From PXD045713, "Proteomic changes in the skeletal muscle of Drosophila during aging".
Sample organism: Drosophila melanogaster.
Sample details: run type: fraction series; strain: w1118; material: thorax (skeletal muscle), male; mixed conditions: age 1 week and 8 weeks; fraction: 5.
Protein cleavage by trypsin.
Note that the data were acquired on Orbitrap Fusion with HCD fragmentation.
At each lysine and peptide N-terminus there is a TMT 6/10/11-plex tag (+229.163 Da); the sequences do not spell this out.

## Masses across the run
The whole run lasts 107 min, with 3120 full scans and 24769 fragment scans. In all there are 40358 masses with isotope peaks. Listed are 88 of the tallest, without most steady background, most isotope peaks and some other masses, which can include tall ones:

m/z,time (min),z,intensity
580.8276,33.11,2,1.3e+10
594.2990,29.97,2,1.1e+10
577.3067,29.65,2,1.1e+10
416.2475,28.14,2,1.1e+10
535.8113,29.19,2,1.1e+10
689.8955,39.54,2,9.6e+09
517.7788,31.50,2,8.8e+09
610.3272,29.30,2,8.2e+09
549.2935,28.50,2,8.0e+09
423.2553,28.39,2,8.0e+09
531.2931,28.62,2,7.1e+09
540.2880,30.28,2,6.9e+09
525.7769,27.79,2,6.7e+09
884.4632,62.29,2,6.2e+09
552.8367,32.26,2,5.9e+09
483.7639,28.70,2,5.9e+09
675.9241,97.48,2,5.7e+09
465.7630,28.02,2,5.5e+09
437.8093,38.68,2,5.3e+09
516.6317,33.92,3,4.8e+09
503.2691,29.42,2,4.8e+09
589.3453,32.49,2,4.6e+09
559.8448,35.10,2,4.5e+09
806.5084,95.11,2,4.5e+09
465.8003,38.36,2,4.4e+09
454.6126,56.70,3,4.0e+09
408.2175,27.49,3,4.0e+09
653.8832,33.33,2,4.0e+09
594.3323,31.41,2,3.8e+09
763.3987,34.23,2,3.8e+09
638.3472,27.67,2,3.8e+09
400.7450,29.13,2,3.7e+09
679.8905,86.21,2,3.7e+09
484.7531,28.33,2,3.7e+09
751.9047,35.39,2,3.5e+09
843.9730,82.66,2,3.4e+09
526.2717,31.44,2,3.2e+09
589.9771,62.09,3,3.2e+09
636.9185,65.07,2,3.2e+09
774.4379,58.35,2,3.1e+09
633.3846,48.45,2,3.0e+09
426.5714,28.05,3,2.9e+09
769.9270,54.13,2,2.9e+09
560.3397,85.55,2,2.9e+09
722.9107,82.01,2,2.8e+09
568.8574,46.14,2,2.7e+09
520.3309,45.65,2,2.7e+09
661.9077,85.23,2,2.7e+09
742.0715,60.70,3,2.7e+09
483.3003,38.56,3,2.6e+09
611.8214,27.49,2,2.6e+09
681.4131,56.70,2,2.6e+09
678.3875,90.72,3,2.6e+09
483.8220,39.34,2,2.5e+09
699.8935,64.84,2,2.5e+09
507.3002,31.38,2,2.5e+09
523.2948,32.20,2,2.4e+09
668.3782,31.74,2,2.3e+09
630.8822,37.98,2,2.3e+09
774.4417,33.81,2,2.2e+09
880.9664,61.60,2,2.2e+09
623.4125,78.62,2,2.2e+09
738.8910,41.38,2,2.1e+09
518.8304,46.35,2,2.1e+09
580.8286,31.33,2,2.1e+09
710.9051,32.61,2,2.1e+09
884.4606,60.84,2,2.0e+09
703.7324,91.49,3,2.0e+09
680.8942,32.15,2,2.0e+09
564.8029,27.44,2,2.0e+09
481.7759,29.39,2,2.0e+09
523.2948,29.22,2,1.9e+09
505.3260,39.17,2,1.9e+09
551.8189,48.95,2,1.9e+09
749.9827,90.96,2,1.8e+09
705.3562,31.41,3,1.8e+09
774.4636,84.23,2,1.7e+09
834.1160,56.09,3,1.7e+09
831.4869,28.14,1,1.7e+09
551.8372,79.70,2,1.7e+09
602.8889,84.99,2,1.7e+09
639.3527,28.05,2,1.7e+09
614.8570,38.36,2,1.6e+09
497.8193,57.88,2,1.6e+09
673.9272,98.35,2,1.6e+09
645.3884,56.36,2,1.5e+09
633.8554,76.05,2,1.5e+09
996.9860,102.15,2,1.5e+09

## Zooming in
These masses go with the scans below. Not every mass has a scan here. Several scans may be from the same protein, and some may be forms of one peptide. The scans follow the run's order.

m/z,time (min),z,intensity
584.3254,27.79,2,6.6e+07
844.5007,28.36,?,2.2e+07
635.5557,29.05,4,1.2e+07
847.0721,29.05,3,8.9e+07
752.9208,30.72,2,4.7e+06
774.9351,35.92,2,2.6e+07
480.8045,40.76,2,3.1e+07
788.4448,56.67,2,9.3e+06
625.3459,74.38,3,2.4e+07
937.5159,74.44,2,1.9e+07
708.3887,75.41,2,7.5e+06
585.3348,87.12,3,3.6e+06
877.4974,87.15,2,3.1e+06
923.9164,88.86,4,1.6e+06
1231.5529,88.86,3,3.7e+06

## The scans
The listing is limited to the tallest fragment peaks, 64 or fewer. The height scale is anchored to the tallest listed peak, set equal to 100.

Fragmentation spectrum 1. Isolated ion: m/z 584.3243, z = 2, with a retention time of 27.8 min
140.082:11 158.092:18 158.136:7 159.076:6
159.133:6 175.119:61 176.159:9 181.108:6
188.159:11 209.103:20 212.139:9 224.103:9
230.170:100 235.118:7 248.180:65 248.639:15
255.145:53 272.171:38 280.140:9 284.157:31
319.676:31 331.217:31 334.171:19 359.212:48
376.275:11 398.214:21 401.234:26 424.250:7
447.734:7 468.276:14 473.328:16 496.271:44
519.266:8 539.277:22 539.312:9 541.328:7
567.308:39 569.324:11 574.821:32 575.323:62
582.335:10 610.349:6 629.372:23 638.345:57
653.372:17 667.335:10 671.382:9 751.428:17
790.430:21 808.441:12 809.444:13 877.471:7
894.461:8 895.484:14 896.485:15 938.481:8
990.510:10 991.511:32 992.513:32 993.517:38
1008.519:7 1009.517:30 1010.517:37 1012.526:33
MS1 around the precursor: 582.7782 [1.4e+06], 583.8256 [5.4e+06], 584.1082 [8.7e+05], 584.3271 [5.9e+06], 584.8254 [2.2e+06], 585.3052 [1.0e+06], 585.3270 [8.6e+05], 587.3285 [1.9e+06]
Hits: {"GHDQLNVR": "90%"}
Annotated peaks: 158.09 y(1)-17, 175.12 y(1), 230.17 whole tag, 334.17 b(4)^2+, 424.25 b(2), 447.73 b(6)^2+, 539.28 b(3), 575.32 prec-18^2+, 629.37 y(5), 667.34 b(4), 894.46 b(6)

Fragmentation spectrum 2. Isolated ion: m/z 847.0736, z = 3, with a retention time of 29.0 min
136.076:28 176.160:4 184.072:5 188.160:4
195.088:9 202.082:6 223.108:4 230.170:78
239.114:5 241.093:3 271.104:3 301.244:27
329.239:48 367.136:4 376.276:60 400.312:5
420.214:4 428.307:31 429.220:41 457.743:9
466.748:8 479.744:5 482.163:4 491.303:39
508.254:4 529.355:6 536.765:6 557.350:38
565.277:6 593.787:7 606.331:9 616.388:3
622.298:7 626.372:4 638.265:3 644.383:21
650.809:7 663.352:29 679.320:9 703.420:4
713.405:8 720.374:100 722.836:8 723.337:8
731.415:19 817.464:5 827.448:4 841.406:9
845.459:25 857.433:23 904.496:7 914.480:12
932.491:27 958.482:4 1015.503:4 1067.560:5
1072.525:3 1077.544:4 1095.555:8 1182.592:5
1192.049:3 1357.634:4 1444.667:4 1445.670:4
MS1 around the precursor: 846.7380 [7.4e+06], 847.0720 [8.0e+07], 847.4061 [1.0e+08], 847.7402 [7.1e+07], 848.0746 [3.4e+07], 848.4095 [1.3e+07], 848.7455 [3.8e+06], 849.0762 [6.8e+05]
Hits: {"VVESSNSYSGGGGGGGTHGGDDK": "99%"}
Annotated peaks: 136.08 immonium Y, 184.07 int SN-18, 195.09 int HG, 202.08 int SN, 230.17 whole tag, 239.11 int TH, 301.24 a(1), 329.24 b(1), 367.14 int HGGD, 376.28 y(1), 400.31 a(2), 420.21 y(6)-18^2+, 428.31 b(2), 429.22 y(6)^2+, 479.74 y(7)^2+, 491.30 y(2), 508.25 y(8)^2+, 529.36 a(3), 536.77 y(9)^2+, 557.35 b(3), 565.28 y(10)^2+, 593.79 y(11)^2+, 606.33 y(3), 616.39 a(4), 622.30 y(12)^2+, 626.37 b(4)-18, 644.38 b(4), 650.81 y(13)^2+, 663.35 y(4), 679.32 y(14)^2+, 703.42 a(5), 713.41 b(5)-18, 720.37 y(5), 722.84 y(15)^2+, 723.34 y(15)^2+ isotope, 731.42 b(5), 817.46 a(6), 827.45 b(6)-18, 841.41 prec-17^3+, 845.46 b(6), 857.43 y(6), 904.50 a(7), 914.48 b(7)-18, 932.49 b(7), 958.48 y(7), 1015.50 y(8), 1067.56 a(8), 1072.53 y(9), 1077.54 b(8)-18, 1095.56 b(8), 1182.59 b(9), 1357.63 y(14), 1444.67 y(15), 1445.67 y(15) isotope

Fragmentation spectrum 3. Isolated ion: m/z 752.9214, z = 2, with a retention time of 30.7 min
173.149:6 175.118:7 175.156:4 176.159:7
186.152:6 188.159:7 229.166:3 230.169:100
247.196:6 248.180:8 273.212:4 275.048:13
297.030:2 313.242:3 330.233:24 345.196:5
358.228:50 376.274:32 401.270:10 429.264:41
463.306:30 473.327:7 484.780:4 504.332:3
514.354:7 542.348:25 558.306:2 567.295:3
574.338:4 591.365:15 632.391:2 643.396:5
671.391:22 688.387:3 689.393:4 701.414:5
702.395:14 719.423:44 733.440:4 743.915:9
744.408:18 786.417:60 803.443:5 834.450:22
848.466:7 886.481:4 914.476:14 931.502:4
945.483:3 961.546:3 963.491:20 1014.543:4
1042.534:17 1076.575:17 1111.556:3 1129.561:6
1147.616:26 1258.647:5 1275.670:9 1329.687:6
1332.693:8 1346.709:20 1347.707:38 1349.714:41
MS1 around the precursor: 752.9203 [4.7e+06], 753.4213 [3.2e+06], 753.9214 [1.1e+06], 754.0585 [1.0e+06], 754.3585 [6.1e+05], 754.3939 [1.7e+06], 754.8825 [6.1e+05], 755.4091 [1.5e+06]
Hits: {"QALEDQQSK": "99%"}
Annotated peaks: 230.17 whole tag, 330.23 a(1), 358.23 b(1), 376.27 y(1), 401.27 a(2), 429.26 b(2), 463.31 y(2), 514.35 a(3), 542.35 b(3), 574.34 y(3)-17, 591.37 y(3), 643.40 a(4), 671.39 b(4), 701.41 y(4)-18, 702.40 y(4)-17, 719.42 y(4), 743.92 prec-18^2+, 744.41 prec-17^2+, 786.42 b(5), 834.45 y(5), 886.48 a(6), 914.48 b(6), 945.48 y(6)-18, 963.49 y(6), 1014.54 a(7), 1042.53 b(7), 1076.58 y(7), 1111.56 b(8)-18, 1129.56 b(8), 1147.62 y(8)

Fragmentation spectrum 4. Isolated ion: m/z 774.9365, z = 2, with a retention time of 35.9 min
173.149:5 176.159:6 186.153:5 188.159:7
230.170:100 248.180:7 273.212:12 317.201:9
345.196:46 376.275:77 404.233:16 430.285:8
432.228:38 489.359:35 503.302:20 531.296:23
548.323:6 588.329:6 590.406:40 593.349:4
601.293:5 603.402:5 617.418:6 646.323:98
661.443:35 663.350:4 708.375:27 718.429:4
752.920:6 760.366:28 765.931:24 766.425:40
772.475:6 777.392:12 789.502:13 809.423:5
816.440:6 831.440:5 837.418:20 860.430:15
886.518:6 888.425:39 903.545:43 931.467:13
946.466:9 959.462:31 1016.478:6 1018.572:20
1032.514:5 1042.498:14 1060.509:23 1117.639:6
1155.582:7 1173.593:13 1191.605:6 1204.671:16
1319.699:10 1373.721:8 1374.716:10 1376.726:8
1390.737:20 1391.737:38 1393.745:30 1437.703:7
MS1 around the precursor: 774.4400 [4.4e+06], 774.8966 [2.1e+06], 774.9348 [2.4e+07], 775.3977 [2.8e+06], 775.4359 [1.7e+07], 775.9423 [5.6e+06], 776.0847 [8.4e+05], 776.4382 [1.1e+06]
Hits: {"DSVDNQATLK": "99%"}
Annotated peaks: 230.17 whole tag, 317.20 a(1), 345.20 b(1), 376.28 y(1), 404.23 a(2), 432.23 b(2), 489.36 y(2), 503.30 a(3), 531.30 b(3), 590.41 y(3), 646.32 b(4), 661.44 y(4), 760.37 b(5), 765.93 prec-18^2+, 766.43 prec-17^2+, 772.48 y(5)-17, 789.50 y(5), 860.43 a(6), 886.52 y(6)-17, 888.43 b(6), 903.55 y(6), 959.46 b(7), 1018.57 y(7), 1032.51 a(8), 1042.50 b(8)-18, 1060.51 b(8), 1117.64 y(8), 1155.58 b(9)-18, 1173.59 b(9), 1204.67 y(9)
Apparently also in the isolation window: RSDLDDQLK [z=2] - 588.33 b(3), 617.42 y(3), 816.44 b(5), 931.47 b(6)

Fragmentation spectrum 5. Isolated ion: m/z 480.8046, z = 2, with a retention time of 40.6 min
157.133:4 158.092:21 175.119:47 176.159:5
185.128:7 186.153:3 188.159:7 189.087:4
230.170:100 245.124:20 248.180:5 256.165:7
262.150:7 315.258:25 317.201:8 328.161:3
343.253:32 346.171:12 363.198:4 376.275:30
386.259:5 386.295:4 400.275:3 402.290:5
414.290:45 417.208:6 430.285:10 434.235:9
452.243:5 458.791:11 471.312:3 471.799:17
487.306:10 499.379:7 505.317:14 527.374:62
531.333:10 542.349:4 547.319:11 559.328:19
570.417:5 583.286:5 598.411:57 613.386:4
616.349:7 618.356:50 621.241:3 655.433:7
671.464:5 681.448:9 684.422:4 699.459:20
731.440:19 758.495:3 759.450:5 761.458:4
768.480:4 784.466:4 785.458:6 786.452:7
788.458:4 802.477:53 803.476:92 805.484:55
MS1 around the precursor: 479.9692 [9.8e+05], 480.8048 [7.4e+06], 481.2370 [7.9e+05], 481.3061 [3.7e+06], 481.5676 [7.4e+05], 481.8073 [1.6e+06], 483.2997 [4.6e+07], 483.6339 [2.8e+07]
Hits: {"IALATSR": "99%"}
Annotated peaks: 157.13 int AL-28, 158.09 y(1)-17, 175.12 y(1), 185.13 int AL, 189.09 int TS, 230.17 whole tag, 245.12 y(2)-17, 256.17 int ALA, 262.15 y(2), 315.26 a(1), 343.25 b(1), 346.17 y(3)-17, 363.20 y(3), 386.30 a(2), 414.29 b(2), 417.21 y(4)-17, 434.24 y(4), 471.80 prec-18^2+, 499.38 a(3), 527.37 b(3), 547.32 y(5), 570.42 a(4), 598.41 b(4), 618.36 y(6), 671.46 a(5), 681.45 b(5)-18, 699.46 b(5), 768.48 b(6)-18

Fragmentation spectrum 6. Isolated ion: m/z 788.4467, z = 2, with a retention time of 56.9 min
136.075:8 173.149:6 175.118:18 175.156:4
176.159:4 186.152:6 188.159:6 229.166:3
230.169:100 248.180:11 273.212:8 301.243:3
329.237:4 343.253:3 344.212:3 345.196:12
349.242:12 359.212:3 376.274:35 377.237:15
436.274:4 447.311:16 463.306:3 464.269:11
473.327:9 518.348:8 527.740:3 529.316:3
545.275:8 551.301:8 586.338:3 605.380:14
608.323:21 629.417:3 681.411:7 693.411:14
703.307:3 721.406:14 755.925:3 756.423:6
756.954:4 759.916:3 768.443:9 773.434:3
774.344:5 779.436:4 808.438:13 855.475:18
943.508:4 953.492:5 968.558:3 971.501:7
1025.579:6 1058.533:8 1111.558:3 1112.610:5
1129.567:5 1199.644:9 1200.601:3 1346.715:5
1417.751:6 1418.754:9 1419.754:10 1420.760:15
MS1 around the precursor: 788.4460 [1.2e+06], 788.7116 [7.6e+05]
Hits: {"FSSGISYSAAK": "90%"}
Annotated peaks: 136.08 immonium Y, 230.17 whole tag, 349.24 a(1), 376.27 y(1), 377.24 b(1), 436.27 a(2), 447.31 y(2), 464.27 b(2), 518.35 y(3), 551.30 b(3), 605.38 y(4), 608.32 b(4), 693.41 a(5), 721.41 b(5), 768.44 y(5), 779.44 prec-18^2+, 808.44 b(6), 855.48 y(6), 943.51 a(7), 953.49 b(7)-18, 968.56 y(7), 971.50 b(7), 1025.58 y(8), 1058.53 b(8), 1111.56 b(9)-18, 1112.61 y(9), 1129.57 b(9), 1199.64 y(10), 1200.60 b(10)

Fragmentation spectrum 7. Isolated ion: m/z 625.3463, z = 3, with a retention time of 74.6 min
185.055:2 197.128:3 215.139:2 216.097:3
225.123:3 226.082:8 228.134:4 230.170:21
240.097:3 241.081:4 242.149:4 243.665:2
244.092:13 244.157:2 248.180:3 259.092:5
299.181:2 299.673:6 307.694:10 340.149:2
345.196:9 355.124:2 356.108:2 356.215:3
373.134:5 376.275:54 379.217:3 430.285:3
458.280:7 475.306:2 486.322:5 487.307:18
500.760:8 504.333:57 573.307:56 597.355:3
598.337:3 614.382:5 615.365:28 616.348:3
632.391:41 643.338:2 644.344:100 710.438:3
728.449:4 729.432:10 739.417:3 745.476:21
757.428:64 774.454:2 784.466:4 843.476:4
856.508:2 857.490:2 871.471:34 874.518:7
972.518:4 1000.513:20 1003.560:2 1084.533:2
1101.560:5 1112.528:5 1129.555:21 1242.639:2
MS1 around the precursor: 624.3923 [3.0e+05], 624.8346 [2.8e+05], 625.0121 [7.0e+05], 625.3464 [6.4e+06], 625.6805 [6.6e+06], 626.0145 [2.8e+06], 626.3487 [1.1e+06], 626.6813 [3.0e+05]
Hits: {"DIDALNEELQQK": "99%"}
Annotated peaks: 216.10 int NE-28, 226.08 int NE-18, 228.13 int LN, 230.17 whole tag, 241.08 int EE-18, 242.15 int LQ, 244.09 int NE, 244.16 y(2)-17^2+, 259.09 int EE, 345.20 b(1), 355.12 int NEE-18, 373.13 int NEE, 376.28 y(1), 430.29 a(2), 458.28 b(2), 486.32 y(2)-18, 487.31 y(2)-17, 504.33 y(2), 573.31 b(3), 614.38 y(3)-18, 615.37 y(3)-17, 616.35 a(4), 632.39 y(3), 644.34 b(4), 728.45 y(4)-17, 729.43 a(5), 739.42 b(5)-18, 745.48 y(4), 757.43 b(5), 843.48 a(6), 856.51 y(5)-18, 857.49 y(5)-17, 871.47 b(6), 874.52 y(5), 972.52 a(7), 1000.51 b(7), 1003.56 y(6), 1101.56 a(8), 1112.53 b(8)-17, 1129.56 b(8), 1242.64 b(9)

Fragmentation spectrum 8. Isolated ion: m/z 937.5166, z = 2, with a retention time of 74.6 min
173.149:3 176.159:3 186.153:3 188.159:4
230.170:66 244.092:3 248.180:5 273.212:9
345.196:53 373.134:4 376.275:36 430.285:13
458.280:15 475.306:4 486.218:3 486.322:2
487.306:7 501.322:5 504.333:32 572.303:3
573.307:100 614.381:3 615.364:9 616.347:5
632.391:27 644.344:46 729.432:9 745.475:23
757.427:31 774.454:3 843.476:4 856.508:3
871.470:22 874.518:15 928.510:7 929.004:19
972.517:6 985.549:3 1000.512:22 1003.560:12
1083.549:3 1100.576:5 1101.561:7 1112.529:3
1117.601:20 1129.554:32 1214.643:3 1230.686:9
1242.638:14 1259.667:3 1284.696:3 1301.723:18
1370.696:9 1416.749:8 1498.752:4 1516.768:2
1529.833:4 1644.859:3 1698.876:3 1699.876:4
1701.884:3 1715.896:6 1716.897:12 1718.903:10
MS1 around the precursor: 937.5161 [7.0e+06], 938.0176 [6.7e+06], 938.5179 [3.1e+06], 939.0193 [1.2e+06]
Same neutral mass as scan 7, in a different charge state and at about the same time. Shared peaks include scan 7's b(8), b(9), y(1), y(2), y(3), y(4), y(5) and y(6).
Hits: {"DIDALNEELQQK": "99%"}
Annotated peaks: 230.17 whole tag, 244.09 int NE, 345.20 b(1), 373.13 int NEE, 376.28 y(1), 430.29 a(2), 458.28 b(2), 486.22 int LNEE, 486.32 y(2)-18, 487.31 y(2)-17, 504.33 y(2), 573.31 b(3), 614.38 y(3)-18, 615.36 y(3)-17, 616.35 a(4), 632.39 y(3), 644.34 b(4), 729.43 a(5), 745.48 y(4), 757.43 b(5), 843.48 a(6), 856.51 y(5)-18, 871.47 b(6), 874.52 y(5), 928.51 prec-18^2+, 929.00 prec-17^2+, 972.52 a(7), 985.55 y(6)-18, 1000.51 b(7), 1003.56 y(6), 1100.58 y(7)-17, 1101.56 a(8), 1112.53 b(8)-17, 1117.60 y(7), 1129.55 b(8), 1214.64 a(9), 1230.69 y(8), 1242.64 b(9), 1284.70 y(9)-17, 1301.72 y(9), 1370.70 b(10), 1416.75 y(10), 1498.75 b(11), 1529.83 y(11)

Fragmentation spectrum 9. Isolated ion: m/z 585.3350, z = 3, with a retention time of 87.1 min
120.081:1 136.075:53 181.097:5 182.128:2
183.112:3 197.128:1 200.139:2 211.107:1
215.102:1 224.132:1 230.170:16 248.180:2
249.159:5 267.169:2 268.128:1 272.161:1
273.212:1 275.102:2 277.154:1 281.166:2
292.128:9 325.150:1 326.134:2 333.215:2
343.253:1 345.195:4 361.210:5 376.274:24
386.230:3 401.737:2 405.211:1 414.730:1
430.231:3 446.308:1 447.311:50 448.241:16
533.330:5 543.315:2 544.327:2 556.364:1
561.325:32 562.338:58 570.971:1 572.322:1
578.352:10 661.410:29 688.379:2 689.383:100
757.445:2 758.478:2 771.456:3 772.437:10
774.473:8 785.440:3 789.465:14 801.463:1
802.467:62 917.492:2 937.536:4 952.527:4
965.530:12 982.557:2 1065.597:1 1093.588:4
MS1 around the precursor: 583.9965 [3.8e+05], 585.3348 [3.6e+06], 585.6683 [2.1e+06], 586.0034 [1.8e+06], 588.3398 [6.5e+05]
Hits: {"MSLQLYQVDAK": "99%"}
Annotated peaks: 136.08 immonium Y, 215.10 int VD, 230.17 whole tag, 249.16 int LY-28, 277.15 int LY, 292.13 int YQ, 333.22 a(1), 361.21 b(1), 376.27 y(1), 386.23 y(5)-18^2+, 405.21 int QLY, 430.23 b(2)-18, 447.31 y(2), 448.24 b(2), 533.33 a(3), 543.32 b(3)-18, 544.33 y(3)-18, 561.33 b(3), 562.34 y(3), 661.41 y(4), 689.38 b(4), 771.46 y(5)-18, 772.44 y(5)-17, 774.47 a(5), 785.44 b(5)-17, 789.47 y(5), 802.47 b(5), 937.54 a(6), 952.53 y(6), 965.53 b(6), 1065.60 a(7), 1093.59 b(7)

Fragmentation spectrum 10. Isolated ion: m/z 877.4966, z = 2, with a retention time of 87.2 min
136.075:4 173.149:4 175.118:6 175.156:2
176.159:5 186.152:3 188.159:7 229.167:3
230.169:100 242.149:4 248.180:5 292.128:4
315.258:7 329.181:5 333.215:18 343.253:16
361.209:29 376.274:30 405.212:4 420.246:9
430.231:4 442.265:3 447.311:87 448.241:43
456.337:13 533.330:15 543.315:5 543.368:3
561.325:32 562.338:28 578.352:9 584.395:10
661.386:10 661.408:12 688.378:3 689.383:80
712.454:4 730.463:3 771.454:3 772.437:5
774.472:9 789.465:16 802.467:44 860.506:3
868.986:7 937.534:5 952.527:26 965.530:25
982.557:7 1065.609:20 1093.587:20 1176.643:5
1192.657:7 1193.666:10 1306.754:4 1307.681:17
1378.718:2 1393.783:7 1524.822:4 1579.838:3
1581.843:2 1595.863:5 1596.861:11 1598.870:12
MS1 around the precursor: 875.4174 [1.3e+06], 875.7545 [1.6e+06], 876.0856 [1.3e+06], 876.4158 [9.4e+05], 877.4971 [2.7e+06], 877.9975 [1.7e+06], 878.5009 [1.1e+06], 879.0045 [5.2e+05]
Same neutral mass as scan 9, in a different charge state and at about the same time. The peaks in common include that scan's b(6), b(7), y(1), y(2), y(3), y(4), y(5) and y(6).
Hits: {"MSLQLYQVDAK": "99%"}
Annotated peaks: 136.08 immonium Y, 230.17 whole tag, 242.15 int LQ, 292.13 int YQ, 329.18 int SLQ, 333.22 a(1), 361.21 b(1), 376.27 y(1), 405.21 int QLY, 420.25 a(2), 430.23 b(2)-18, 442.27 int SLQL, 447.31 y(2), 448.24 b(2), 533.33 a(3), 543.32 b(3)-18, 561.33 b(3), 562.34 y(3), 661.39 a(4), 661.41 y(4), 689.38 b(4), 771.45 y(5)-18, 772.44 y(5)-17, 774.47 a(5), 789.47 y(5), 802.47 b(5), 868.99 prec-17^2+, 937.53 a(6), 952.53 y(6), 965.53 b(6), 1065.61 y(7), 1093.59 b(7), 1176.64 y(8)-17, 1192.66 b(8), 1193.67 y(8), 1306.75 y(9), 1307.68 b(9), 1378.72 b(10), 1393.78 y(10)

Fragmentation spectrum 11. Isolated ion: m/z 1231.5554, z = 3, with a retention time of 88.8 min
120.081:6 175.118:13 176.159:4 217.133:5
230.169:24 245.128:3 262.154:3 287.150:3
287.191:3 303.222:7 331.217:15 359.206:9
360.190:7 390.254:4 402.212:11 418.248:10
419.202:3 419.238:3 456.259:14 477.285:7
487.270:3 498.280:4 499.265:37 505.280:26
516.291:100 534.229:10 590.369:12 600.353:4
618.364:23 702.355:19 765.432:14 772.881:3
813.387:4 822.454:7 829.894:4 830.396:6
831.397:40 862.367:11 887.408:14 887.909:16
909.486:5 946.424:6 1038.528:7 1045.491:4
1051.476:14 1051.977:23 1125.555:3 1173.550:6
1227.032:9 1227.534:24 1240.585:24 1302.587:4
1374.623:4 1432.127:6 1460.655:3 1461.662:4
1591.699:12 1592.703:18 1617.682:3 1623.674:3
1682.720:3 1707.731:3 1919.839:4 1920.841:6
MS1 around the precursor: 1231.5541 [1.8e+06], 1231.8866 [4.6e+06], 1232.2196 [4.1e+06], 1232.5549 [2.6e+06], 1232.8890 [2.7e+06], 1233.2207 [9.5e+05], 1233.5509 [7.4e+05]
Hits: {"TSSIFGSESDFRDDAAADMSAEQVDEGEPPFR": "99%"}
Annotated peaks: 120.08 immonium F, 175.12 y(1), 217.13 int PF-28, 230.17 whole tag, 245.13 int PF, 303.22 a(1), 331.22 b(1), 390.25 a(2), 402.21 y(3)-17, 418.25 b(2), 419.20 int DFR, 419.24 y(3), 477.29 a(3), 487.27 b(3)-18, 498.28 y(4)-18, 499.27 y(4)-17, 505.28 b(3), 516.29 y(4), 534.23 int DFRD, 590.37 a(4), 600.35 b(4)-18, 618.36 b(4), 702.36 y(6), 765.43 b(5), 813.39 y(7)-18, 822.45 b(6), 829.89 b(13)^2+, 830.40 b(13)^2+ isotope, 831.40 y(7), 887.41 b(14)^2+, 887.91 b(14)^2+ isotope, 909.49 b(7), 946.42 y(8), 1038.53 b(8), 1045.49 y(9), 1051.48 b(18)^2+, 1051.98 b(18)^2+ isotope, 1125.56 b(9), 1173.55 y(10), 1227.03 y(22)^2+, 1227.53 y(22)^2+ isotope, 1240.59 b(10), 1302.59 y(11), 1460.66 y(13), 1461.66 y(13) isotope, 1591.70 y(14), 1592.70 y(14) isotope, 1919.84 y(18), 1920.84 y(18) isotope

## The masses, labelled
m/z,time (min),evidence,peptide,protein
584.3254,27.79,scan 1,GHDQLNVR,l(2)gl
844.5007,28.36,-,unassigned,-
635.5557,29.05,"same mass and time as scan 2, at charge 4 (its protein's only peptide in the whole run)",VVESSNSYSGGGGGGGTHGGDDK,BcDNA.GH07269 (Q9VKG4) (rests on one peptide)
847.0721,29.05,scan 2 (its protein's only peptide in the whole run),VVESSNSYSGGGGGGGTHGGDDK,BcDNA.GH07269 (Q9VKG4) (rests on one peptide)
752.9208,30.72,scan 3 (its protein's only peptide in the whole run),QALEDQQSK,Cyp4d8 (rests on one peptide)
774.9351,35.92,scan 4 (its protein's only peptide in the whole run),DSVDNQATLK,Patronin (rests on one peptide)
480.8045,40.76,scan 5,IALATSR,l(2)gl
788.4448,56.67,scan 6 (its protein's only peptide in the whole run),FSSGISYSAAK,mRpL1 (rests on one peptide)
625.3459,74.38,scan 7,DIDALNEELQQK,Khc
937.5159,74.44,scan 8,DIDALNEELQQK,Khc
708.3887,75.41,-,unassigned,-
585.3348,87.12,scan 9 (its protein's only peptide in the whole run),MSLQLYQVDAK,AMPKalpha (rests on one peptide)
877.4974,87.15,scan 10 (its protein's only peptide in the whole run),MSLQLYQVDAK,AMPKalpha (rests on one peptide)
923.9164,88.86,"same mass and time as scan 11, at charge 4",TSSIFGSESDFRDDAAADMSAEQVDEGEPPFR,l(2)gl
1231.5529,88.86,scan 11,TSSIFGSESDFRDDAAADMSAEQVDEGEPPFR,l(2)gl

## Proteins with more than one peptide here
- Scans 1, 5 and 11: 3 peptides of Lethal(2) giant larvae protein (l(2)gl, P08111). These scans cover residues 465-496, 565-572 and 960-966 of its 1161 residues.